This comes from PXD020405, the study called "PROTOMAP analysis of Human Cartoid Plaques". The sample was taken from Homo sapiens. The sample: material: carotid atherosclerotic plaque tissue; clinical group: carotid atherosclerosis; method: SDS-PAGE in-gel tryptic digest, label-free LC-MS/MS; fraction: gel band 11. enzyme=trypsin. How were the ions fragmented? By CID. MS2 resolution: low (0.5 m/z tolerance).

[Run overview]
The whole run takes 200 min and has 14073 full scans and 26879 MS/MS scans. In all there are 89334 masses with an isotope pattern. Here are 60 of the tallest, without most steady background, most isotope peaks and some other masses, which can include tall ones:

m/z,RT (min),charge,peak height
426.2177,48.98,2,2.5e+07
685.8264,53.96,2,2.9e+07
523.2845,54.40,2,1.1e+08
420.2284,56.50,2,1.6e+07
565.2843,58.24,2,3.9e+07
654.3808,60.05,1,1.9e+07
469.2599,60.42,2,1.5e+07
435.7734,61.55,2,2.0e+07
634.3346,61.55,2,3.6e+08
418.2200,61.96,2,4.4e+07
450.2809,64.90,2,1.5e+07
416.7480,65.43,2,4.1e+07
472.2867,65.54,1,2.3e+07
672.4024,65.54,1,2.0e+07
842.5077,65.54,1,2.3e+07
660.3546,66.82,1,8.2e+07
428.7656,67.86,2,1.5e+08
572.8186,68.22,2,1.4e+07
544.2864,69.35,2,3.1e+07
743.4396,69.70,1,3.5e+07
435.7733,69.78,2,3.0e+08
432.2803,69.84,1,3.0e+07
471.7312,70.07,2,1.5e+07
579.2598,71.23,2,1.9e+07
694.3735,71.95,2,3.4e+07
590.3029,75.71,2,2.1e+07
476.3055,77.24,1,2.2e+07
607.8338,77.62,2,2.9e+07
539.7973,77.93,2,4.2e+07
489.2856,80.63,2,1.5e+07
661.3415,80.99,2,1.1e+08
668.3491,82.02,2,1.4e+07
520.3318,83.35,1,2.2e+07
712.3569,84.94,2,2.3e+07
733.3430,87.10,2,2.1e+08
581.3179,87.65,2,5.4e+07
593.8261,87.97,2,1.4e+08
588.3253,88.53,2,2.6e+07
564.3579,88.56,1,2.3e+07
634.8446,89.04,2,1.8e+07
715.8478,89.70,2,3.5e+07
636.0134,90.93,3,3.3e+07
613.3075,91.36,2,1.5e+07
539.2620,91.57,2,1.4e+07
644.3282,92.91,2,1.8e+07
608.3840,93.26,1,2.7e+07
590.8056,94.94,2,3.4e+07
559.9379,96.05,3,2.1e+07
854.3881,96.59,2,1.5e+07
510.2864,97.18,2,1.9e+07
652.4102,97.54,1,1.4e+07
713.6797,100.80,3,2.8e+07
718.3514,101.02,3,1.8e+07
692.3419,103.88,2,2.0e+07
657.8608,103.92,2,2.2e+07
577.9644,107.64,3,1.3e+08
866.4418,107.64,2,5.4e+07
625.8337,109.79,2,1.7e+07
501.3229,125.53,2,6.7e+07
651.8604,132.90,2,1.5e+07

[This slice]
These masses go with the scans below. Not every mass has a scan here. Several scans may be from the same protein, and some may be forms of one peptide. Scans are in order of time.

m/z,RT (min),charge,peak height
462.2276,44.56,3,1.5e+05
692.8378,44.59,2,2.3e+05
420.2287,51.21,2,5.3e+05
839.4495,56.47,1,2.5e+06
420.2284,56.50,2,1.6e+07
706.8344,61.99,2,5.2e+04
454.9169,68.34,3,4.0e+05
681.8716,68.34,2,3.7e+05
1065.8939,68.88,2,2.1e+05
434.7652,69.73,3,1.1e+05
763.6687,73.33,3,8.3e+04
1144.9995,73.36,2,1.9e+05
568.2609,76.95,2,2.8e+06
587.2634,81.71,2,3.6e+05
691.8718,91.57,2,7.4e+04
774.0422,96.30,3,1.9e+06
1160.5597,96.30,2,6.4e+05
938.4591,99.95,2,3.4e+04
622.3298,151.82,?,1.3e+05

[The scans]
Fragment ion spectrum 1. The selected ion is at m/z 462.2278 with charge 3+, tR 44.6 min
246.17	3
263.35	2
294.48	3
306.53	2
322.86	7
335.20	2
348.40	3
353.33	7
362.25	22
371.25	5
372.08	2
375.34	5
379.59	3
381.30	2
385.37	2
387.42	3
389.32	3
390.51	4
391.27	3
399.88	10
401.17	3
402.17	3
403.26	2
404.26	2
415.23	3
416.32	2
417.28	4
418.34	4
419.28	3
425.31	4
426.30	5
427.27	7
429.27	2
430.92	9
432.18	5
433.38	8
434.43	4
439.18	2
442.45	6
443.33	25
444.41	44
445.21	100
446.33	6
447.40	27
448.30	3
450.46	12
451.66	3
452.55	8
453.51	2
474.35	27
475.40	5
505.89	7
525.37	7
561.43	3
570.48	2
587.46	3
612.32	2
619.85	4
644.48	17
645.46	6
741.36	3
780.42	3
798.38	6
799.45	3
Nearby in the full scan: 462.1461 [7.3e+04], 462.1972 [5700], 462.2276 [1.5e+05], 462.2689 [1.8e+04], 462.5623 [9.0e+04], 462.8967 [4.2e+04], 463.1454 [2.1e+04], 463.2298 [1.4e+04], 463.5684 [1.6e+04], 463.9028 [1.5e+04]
Interpretation: HGNTDSEGIVEVK
Match probability: 99%
Source protein: Complement factor I (CFI, P05156)
Peak labels:
  246.17 y2
  375.34 y3
  474.35 y4
  587.46 y5
  644.48 y6
  430.92 y8++
  525.37 b5
  612.32 b6
  741.36 b7
  371.25 b7++
  798.38 b8
  399.88 b8++
  362.25 b7-H2O++
  447.40 b9-H2O++
  475.40 y4 iso1
  645.46 y6 iso1
  799.45 b8 iso1

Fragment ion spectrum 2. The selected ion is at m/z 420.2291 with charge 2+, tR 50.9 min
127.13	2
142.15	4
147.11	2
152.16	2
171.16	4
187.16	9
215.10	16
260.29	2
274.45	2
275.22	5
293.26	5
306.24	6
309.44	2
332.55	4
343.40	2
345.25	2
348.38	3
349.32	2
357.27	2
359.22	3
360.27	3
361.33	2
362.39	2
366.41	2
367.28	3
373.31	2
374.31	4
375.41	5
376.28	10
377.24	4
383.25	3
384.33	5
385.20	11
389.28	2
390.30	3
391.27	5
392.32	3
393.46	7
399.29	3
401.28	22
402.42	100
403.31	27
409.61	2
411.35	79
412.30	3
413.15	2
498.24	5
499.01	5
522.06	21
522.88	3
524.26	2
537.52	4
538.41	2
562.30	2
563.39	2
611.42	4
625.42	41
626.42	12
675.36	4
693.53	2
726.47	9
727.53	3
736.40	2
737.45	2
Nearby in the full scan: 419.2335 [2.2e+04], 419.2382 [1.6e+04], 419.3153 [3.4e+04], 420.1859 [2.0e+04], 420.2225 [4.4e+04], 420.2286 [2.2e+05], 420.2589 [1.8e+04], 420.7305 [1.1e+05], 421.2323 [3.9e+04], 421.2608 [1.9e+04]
Interpretation: LTSDYLK
Match probability: 75%
Source protein: Hyaluronan and proteoglycan link protein 1 (HAPLN1, P10915), if the peptide is right
Peak labels:
  260.29 y2
  625.42 y5
  726.47 y6
  215.10 b2
  399.29 b4-H2O
  562.30 b5-H2O
  675.36 b6-H2O
  187.16 a2
  411.35 parent-H2O++
  626.42 y5 iso1
  727.53 y6 iso1

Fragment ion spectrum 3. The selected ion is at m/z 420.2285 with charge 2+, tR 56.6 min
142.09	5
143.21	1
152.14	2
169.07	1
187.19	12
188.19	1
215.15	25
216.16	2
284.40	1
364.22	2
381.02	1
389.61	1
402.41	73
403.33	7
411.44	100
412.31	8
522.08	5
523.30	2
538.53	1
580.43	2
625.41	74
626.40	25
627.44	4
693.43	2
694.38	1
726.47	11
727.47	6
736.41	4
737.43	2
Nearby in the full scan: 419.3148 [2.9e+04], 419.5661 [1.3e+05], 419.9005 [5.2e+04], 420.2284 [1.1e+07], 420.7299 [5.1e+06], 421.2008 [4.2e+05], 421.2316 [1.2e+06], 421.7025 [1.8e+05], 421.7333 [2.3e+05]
Interpretation: LTSDYLK
Match probability: 90%
Source protein: Hyaluronan and proteoglycan link protein 1 (HAPLN1, P10915)
Peak labels:
  625.41 y5
  726.47 y6
  215.15 b2
  580.43 b5
  693.43 b6
  187.19 a2
  411.44 parent-H2O++
  626.40 y5 iso1
  727.47 y6 iso1

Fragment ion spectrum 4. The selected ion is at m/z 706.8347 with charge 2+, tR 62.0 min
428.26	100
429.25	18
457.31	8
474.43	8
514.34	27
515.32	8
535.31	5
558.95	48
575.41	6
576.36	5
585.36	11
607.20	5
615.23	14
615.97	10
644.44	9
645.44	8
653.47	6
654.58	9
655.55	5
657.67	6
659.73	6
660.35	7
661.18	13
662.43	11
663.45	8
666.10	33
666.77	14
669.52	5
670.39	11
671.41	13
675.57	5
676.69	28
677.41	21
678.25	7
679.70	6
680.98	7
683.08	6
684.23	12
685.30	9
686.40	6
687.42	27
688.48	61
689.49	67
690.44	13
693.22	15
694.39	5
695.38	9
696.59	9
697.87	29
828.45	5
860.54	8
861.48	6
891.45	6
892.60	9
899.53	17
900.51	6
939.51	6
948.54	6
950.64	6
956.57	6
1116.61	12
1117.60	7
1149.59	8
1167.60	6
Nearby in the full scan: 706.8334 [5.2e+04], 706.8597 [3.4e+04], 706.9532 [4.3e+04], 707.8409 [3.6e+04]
Interpretation: (fo)-HGNTDSEGIVEVK
Match probability: 25%
Source protein: Complement factor I (CFI, P05156), if the peptide is right
Peak labels:
  474.43 y4
  644.44 y6
  860.54 y8
  939.51 b9
  1167.60 b11
  457.31 y4-NH3
  535.31 b5-H2O
  1149.59 b11-H2O
  697.87 parent-H2O++
  861.48 y8 iso1

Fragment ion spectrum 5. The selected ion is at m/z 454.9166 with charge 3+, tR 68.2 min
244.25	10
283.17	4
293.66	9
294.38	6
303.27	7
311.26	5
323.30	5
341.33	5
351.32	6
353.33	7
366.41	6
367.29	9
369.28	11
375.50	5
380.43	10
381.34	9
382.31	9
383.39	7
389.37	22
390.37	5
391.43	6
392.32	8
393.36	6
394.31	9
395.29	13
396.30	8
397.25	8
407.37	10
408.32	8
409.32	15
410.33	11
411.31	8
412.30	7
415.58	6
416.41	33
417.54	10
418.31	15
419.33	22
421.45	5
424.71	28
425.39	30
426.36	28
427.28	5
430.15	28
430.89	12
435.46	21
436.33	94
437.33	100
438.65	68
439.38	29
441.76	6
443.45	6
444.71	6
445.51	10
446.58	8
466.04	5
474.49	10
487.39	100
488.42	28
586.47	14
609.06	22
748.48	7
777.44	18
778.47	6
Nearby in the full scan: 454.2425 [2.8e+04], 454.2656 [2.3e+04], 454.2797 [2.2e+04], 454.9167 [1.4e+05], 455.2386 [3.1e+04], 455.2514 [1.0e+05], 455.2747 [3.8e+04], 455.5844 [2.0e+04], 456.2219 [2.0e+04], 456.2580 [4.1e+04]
Interpretation: YLLNQGADVTLR
Match probability: 90%
Source protein: Ankyrin repeat and SAM domain-containing protein 6 (ANKS6, Q68DC2)
Peak labels:
  389.37 y3
  366.41 y7++
  430.15 y8++
  487.39 y9++
  438.65 b8++

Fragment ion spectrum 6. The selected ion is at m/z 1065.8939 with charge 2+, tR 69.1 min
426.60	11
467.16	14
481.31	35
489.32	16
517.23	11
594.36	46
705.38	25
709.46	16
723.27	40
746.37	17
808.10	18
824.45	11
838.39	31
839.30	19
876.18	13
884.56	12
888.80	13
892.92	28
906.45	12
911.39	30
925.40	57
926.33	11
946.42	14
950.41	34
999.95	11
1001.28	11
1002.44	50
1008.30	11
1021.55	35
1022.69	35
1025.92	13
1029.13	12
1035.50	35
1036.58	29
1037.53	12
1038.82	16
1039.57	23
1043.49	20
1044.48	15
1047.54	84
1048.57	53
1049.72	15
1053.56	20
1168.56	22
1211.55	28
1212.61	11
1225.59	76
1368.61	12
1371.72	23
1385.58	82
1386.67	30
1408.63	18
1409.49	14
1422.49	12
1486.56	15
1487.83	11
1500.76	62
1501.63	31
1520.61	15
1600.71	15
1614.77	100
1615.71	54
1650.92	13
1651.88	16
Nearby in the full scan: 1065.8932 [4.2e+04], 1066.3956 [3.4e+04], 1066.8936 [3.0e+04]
Interpretation: AC(cam)DGINDC(cam)GDQSDELC(pam)C(cam)K
Match probability: 75%
Source protein: Complement factor I (CFI, P05156), if the peptide is right
Peak labels:
  481.31 y3
  594.36 y4
  723.27 y5
  838.39 y6
  925.40 y7
  1053.56 y8
  1168.56 y9
  1225.59 y10
  1385.58 y11
  1500.76 y12
  1614.77 y13
  808.10 y13++
  892.92 y15++
  950.41 y16++
  517.23 b5
  746.37 b7
  906.45 b8
  1408.63 b13
  705.38 y5-H2O
  1035.50 y8-H2O
  1368.61 y11-NH3
  946.42 b9-NH3
  1520.61 b14-NH3
  489.32 a5
  839.30 y6 iso1
  926.33 y7 iso1
  1036.58 y8-H2O iso1
  1386.67 y11 iso1
  1409.49 b13 iso1
  1501.63 y12 iso1
  1615.71 y13 iso1

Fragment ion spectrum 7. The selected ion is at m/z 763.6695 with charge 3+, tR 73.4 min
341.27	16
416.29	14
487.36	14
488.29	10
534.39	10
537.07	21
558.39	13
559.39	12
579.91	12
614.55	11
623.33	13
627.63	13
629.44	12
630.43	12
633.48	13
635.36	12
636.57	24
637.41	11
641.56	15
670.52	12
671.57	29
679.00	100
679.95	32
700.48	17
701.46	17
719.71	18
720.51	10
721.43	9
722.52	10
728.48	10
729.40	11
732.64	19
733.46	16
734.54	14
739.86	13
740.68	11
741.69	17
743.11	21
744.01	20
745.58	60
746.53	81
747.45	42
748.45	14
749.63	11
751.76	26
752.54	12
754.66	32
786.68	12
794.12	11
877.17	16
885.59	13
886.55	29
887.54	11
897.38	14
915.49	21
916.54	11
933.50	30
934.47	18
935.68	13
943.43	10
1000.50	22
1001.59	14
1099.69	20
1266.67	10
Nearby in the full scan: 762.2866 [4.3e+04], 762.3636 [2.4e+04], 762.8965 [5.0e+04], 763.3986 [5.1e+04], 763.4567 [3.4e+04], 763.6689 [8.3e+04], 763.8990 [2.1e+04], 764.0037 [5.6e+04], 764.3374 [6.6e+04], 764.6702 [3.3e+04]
Interpretation: LSSLSSQTEPTSAGDQYDC(cam)SR
Match probability: 99%
Source protein: Uncharacterized protein KIAA1671 (KIAA1671, Q9BY89)
Peak labels:
  700.48 y5
  943.43 y7
  1000.50 y8
  579.91 y10++
  630.43 y11++
  679.00 y12++
  794.12 y14++
  933.50 b9
  877.17 b17++
  915.49 b9-H2O
  636.57 b13-H2O++
  722.52 b15-H2O++
  916.54 b9-H2O iso1

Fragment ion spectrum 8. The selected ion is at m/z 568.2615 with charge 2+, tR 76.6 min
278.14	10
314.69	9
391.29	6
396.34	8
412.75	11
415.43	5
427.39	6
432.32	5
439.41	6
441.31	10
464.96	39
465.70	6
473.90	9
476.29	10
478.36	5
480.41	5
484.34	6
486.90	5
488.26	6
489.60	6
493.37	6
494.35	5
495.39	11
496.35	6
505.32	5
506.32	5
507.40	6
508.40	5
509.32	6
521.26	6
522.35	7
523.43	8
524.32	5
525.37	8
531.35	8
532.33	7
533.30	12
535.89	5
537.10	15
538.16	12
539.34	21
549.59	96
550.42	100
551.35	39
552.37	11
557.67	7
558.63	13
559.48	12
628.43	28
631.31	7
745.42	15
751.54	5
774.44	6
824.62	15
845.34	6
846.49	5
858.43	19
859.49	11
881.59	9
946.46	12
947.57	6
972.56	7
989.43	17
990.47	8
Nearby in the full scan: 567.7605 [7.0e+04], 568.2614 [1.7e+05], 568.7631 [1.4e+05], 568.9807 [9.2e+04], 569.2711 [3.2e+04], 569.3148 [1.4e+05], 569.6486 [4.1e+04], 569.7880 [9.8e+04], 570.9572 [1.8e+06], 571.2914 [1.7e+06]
Interpretation: YNLNFHEAQ
Match probability: 85%
Source protein: Hyaluronan and proteoglycan link protein 1 (HAPLN1, P10915)
Peak labels:
  484.34 y4
  631.31 y5
  745.42 y6
  858.43 y7
  278.14 b2
  391.29 b3
  505.32 b4
  989.43 b8
  495.39 b8++
  488.26 b4-NH3
  859.49 y7 iso1
  990.47 b8 iso1

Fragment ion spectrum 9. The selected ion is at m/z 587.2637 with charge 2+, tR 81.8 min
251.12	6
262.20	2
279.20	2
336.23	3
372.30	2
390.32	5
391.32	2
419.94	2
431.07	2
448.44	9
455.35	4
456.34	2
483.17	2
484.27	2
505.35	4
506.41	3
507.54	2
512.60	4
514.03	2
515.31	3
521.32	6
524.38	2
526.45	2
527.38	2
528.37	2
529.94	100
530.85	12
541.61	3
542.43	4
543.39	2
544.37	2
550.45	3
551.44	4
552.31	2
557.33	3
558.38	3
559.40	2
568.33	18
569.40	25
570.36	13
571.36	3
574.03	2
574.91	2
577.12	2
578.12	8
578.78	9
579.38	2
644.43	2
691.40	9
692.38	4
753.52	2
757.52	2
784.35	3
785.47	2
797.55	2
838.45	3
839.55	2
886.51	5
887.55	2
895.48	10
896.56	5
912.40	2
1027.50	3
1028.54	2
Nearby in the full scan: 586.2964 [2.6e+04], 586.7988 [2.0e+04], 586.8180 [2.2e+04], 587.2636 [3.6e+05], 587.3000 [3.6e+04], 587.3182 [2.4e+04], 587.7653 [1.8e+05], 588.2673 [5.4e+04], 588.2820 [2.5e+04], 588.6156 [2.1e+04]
Interpretation: N(deam)YGFWDKDK
Match probability: 99%
Source protein: Hyaluronan and proteoglycan link protein 1 (HAPLN1, P10915)
Peak labels:
  390.32 y3
  505.35 y4
  691.40 y5
  838.45 y6
  895.48 y7
  448.44 y7++
  529.94 y8++
  279.20 b2
  336.23 b3
  483.17 b4
  784.35 b6
  912.40 b7
  1027.50 b8
  372.30 y3-H2O
  251.12 a2
  578.12 parent-H2O++
  391.32 y3 iso1
  692.38 y5 iso1
  785.47 b6 iso1
  839.55 y6 iso1
  896.56 y7 iso1
  1028.54 b8 iso1

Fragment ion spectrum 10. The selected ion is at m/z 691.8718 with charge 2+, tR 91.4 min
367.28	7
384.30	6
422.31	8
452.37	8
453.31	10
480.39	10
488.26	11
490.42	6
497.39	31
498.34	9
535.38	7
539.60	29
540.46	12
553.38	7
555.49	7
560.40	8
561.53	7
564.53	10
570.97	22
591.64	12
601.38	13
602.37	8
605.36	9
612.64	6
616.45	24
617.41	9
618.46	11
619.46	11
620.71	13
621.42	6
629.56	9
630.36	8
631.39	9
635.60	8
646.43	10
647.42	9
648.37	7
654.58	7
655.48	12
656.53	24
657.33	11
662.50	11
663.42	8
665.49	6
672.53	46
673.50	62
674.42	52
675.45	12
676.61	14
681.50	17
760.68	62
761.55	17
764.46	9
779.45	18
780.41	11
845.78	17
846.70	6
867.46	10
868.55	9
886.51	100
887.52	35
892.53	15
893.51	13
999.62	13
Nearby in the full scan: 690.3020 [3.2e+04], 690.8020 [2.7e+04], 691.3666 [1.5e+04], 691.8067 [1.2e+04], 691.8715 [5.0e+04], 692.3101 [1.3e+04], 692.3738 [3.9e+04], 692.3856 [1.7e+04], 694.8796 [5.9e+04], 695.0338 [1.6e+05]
Interpretation: AALQLPLANDGGSR
Match probability: 99%
Source protein: Isoform 3 of Dual specificity mitogen-activated protein kinase kinase 7 (MAP2K7, O14733-3)
Peak labels:
  605.36 y6
  886.51 y9
  999.62 y10
  564.53 y11++
  656.53 y13++
  384.30 b4
  497.39 b5
  892.53 b9
  367.28 b4-NH3
  480.39 b5-NH3
  498.34 b5 iso1
  887.52 y9 iso1

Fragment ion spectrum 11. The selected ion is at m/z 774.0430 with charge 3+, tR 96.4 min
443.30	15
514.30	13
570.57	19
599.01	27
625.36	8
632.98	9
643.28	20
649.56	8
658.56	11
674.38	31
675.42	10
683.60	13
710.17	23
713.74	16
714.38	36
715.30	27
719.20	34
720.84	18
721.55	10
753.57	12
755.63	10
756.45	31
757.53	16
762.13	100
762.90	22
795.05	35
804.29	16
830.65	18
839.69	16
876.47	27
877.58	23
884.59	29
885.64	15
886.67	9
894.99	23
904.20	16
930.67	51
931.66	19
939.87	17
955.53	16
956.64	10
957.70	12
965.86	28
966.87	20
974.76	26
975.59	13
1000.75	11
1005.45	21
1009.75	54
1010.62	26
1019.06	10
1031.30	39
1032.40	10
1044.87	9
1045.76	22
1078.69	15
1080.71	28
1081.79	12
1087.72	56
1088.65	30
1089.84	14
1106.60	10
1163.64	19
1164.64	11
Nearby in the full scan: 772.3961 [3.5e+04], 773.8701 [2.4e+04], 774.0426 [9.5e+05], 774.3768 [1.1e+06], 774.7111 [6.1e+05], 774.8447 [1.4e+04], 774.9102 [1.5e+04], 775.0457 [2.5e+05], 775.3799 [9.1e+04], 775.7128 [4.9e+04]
Interpretation: AAAASAAEAGIATTGTEDSDDALLK
Match probability: 99%
Source protein: 26S proteasome non-ATPase regulatory subunit 4 (PSMD4, P55036) (or a close relative)
Peak labels:
  674.38 y6
  876.47 y8
  1005.45 y9
  1106.60 y10
  1163.64 y11
  632.98 y12++
  683.60 y13++
  719.20 y14++
  839.69 y17++
  904.20 y18++
  443.30 b6
  514.30 b7
  643.28 b8
  714.38 b9
  955.53 b12
  658.56 b16++
  1031.30 b23++
  1087.72 b24++
  795.05 y16-H2O++
  625.36 b8-H2O
  599.01 b15-H2O++
  1078.69 b24-H2O++
  675.42 y6 iso1
  956.64 b12 iso1
  1164.64 y11 iso1

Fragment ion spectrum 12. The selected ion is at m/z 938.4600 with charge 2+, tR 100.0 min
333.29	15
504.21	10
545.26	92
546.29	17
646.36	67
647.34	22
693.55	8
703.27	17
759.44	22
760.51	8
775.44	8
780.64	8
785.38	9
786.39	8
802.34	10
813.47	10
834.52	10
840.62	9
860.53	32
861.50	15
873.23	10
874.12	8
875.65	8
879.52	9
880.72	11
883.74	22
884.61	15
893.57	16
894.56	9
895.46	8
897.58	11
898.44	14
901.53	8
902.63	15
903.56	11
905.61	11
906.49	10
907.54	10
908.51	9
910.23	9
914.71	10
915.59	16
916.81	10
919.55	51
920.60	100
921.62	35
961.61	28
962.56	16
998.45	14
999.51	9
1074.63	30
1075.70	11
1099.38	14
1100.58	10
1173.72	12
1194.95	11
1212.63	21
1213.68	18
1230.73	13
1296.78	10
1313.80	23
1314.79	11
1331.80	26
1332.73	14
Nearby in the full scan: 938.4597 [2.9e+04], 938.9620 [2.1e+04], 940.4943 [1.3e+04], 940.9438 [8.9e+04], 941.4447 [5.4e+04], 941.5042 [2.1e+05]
Interpretation: LANDC(cam)EVLTTLTPDTGR
Match probability: 99%
Source protein: 26S proteasome non-ATPase regulatory subunit 4 (PSMD4, P55036)
Peak labels:
  333.29 y3
  545.26 y5
  646.36 y6
  759.44 y7
  860.53 y8
  961.61 y9
  1074.63 y10
  1173.72 y11
  703.27 b6
  802.34 b7
  915.59 b8
  1230.73 b11
  1331.80 b12
  785.38 b7-NH3
  897.58 b8-H2O
  898.44 b8-NH3
  998.45 b9-H2O
  1212.63 b11-H2O
  1313.80 b12-H2O
  647.34 y6 iso1
  760.51 y7 iso1
  861.50 y8 iso1
  962.56 y9 iso1
  1075.70 y10 iso1
  1314.79 b12-H2O iso1
  1332.73 b12 iso1

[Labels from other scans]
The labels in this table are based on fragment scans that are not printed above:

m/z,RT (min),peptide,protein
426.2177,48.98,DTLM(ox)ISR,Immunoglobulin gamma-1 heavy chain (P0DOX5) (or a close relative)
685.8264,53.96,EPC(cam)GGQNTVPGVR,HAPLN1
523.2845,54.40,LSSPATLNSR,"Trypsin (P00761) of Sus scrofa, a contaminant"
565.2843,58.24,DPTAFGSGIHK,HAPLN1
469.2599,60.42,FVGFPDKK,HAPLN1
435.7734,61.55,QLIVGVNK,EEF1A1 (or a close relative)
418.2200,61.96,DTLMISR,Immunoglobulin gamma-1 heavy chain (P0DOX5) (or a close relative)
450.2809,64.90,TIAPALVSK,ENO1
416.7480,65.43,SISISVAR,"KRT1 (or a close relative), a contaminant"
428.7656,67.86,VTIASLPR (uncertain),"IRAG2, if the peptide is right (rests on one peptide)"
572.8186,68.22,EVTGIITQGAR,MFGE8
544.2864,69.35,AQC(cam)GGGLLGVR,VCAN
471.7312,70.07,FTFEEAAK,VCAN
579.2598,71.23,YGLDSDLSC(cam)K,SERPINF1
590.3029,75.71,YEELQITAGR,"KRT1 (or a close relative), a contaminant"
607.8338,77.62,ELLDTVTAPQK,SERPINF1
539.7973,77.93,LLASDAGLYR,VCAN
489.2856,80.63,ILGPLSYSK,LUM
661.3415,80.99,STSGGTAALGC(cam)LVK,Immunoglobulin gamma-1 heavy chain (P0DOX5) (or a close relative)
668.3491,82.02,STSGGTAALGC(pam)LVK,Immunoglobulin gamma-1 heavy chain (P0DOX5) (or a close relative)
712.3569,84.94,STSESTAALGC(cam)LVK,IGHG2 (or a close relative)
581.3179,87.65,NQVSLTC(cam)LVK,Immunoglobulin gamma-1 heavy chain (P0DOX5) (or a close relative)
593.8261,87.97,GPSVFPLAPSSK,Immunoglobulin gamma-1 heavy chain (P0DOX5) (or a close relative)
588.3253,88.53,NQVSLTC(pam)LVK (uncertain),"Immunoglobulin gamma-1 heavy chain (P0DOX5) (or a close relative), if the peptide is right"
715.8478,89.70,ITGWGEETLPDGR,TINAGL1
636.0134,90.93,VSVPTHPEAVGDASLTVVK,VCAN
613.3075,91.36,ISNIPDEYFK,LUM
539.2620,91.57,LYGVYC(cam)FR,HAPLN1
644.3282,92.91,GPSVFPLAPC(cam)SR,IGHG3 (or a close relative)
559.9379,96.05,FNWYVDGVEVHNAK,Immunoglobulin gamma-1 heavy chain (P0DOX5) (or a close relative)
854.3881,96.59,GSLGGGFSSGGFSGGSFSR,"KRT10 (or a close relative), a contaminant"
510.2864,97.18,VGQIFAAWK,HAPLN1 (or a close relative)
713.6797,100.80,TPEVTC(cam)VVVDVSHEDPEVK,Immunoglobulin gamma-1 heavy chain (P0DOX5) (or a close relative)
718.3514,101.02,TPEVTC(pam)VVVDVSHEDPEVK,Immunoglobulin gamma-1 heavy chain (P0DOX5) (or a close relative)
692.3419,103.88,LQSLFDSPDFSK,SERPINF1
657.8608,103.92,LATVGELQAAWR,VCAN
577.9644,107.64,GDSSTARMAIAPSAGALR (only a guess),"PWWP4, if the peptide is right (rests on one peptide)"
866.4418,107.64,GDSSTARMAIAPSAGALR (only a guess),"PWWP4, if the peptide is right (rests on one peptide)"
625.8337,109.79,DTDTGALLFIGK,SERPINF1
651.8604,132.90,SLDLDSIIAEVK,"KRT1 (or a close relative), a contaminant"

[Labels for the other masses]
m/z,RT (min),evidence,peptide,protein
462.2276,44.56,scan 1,HGNTDSEGIVEVK,CFI
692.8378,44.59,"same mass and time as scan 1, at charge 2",HGNTDSEGIVEVK,CFI
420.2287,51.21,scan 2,LTSDYLK (uncertain),"HAPLN1, if the peptide is right"
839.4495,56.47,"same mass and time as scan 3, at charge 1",LTSDYLK,HAPLN1
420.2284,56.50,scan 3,LTSDYLK,HAPLN1
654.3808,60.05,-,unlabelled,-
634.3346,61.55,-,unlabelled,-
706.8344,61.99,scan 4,(fo)-HGNTDSEGIVEVK (only a guess),"CFI, if the peptide is right"
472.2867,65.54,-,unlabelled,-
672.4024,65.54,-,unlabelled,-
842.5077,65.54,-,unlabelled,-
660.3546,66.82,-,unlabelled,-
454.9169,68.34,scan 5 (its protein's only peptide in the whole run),YLLNQGADVTLR,ANKS6 (rests on one peptide)
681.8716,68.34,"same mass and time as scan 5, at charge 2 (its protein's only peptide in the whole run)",YLLNQGADVTLR,ANKS6 (rests on one peptide)
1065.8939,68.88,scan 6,AC(cam)DGINDC(cam)GDQSDELC(pam)C(cam)K (uncertain),"CFI, if the peptide is right"
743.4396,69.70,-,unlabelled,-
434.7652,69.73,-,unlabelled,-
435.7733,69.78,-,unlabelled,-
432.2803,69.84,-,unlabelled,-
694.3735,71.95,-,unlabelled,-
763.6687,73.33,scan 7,LSSLSSQTEPTSAGDQYDC(cam)SR,KIAA1671
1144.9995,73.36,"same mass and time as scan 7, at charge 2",LSSLSSQTEPTSAGDQYDC(cam)SR,KIAA1671
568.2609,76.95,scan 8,YNLNFHEAQ,HAPLN1
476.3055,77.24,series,"likely an ethoxylated polymer, one of a series 44.026 Da apart in neutral mass",-
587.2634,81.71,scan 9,N(deam)YGFWDKDK,HAPLN1
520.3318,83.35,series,"likely an ethoxylated polymer, one of a series 44.026 Da apart in neutral mass",-
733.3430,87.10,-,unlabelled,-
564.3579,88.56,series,"likely an ethoxylated polymer, one of a series 44.026 Da apart in neutral mass",-
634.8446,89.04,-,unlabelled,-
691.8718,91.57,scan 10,AALQLPLANDGGSR,MAP2K7
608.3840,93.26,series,"likely an ethoxylated polymer, one of a series 44.026 Da apart in neutral mass",-
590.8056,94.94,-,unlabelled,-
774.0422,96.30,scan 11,AAAASAAEAGIATTGTEDSDDALLK,PSMD4 (or a close relative)
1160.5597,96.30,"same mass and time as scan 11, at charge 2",AAAASAAEAGIATTGTEDSDDALLK,PSMD4 (or a close relative)
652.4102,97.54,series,"likely an ethoxylated polymer, one of a series 44.026 Da apart in neutral mass",-
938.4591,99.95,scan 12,LANDC(cam)EVLTTLTPDTGR,PSMD4
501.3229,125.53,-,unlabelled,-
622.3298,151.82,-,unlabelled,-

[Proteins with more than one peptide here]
- Scans 3, 8 and 9: 3 peptides of Hyaluronan and proteoglycan link protein 1 (HAPLN1, P10915). These scans cover residues 84-90, 170-178 and 237-245 of its 354 residues. Scan 2 may belong here too.
- Scans 11 and 12: 2 peptides of 26S proteasome non-ATPase regulatory subunit 4 (PSMD4, P55036). These scans cover residues 54-70 and 238-262 of its 377 residues. 1 of the peptides could also come from a close relative.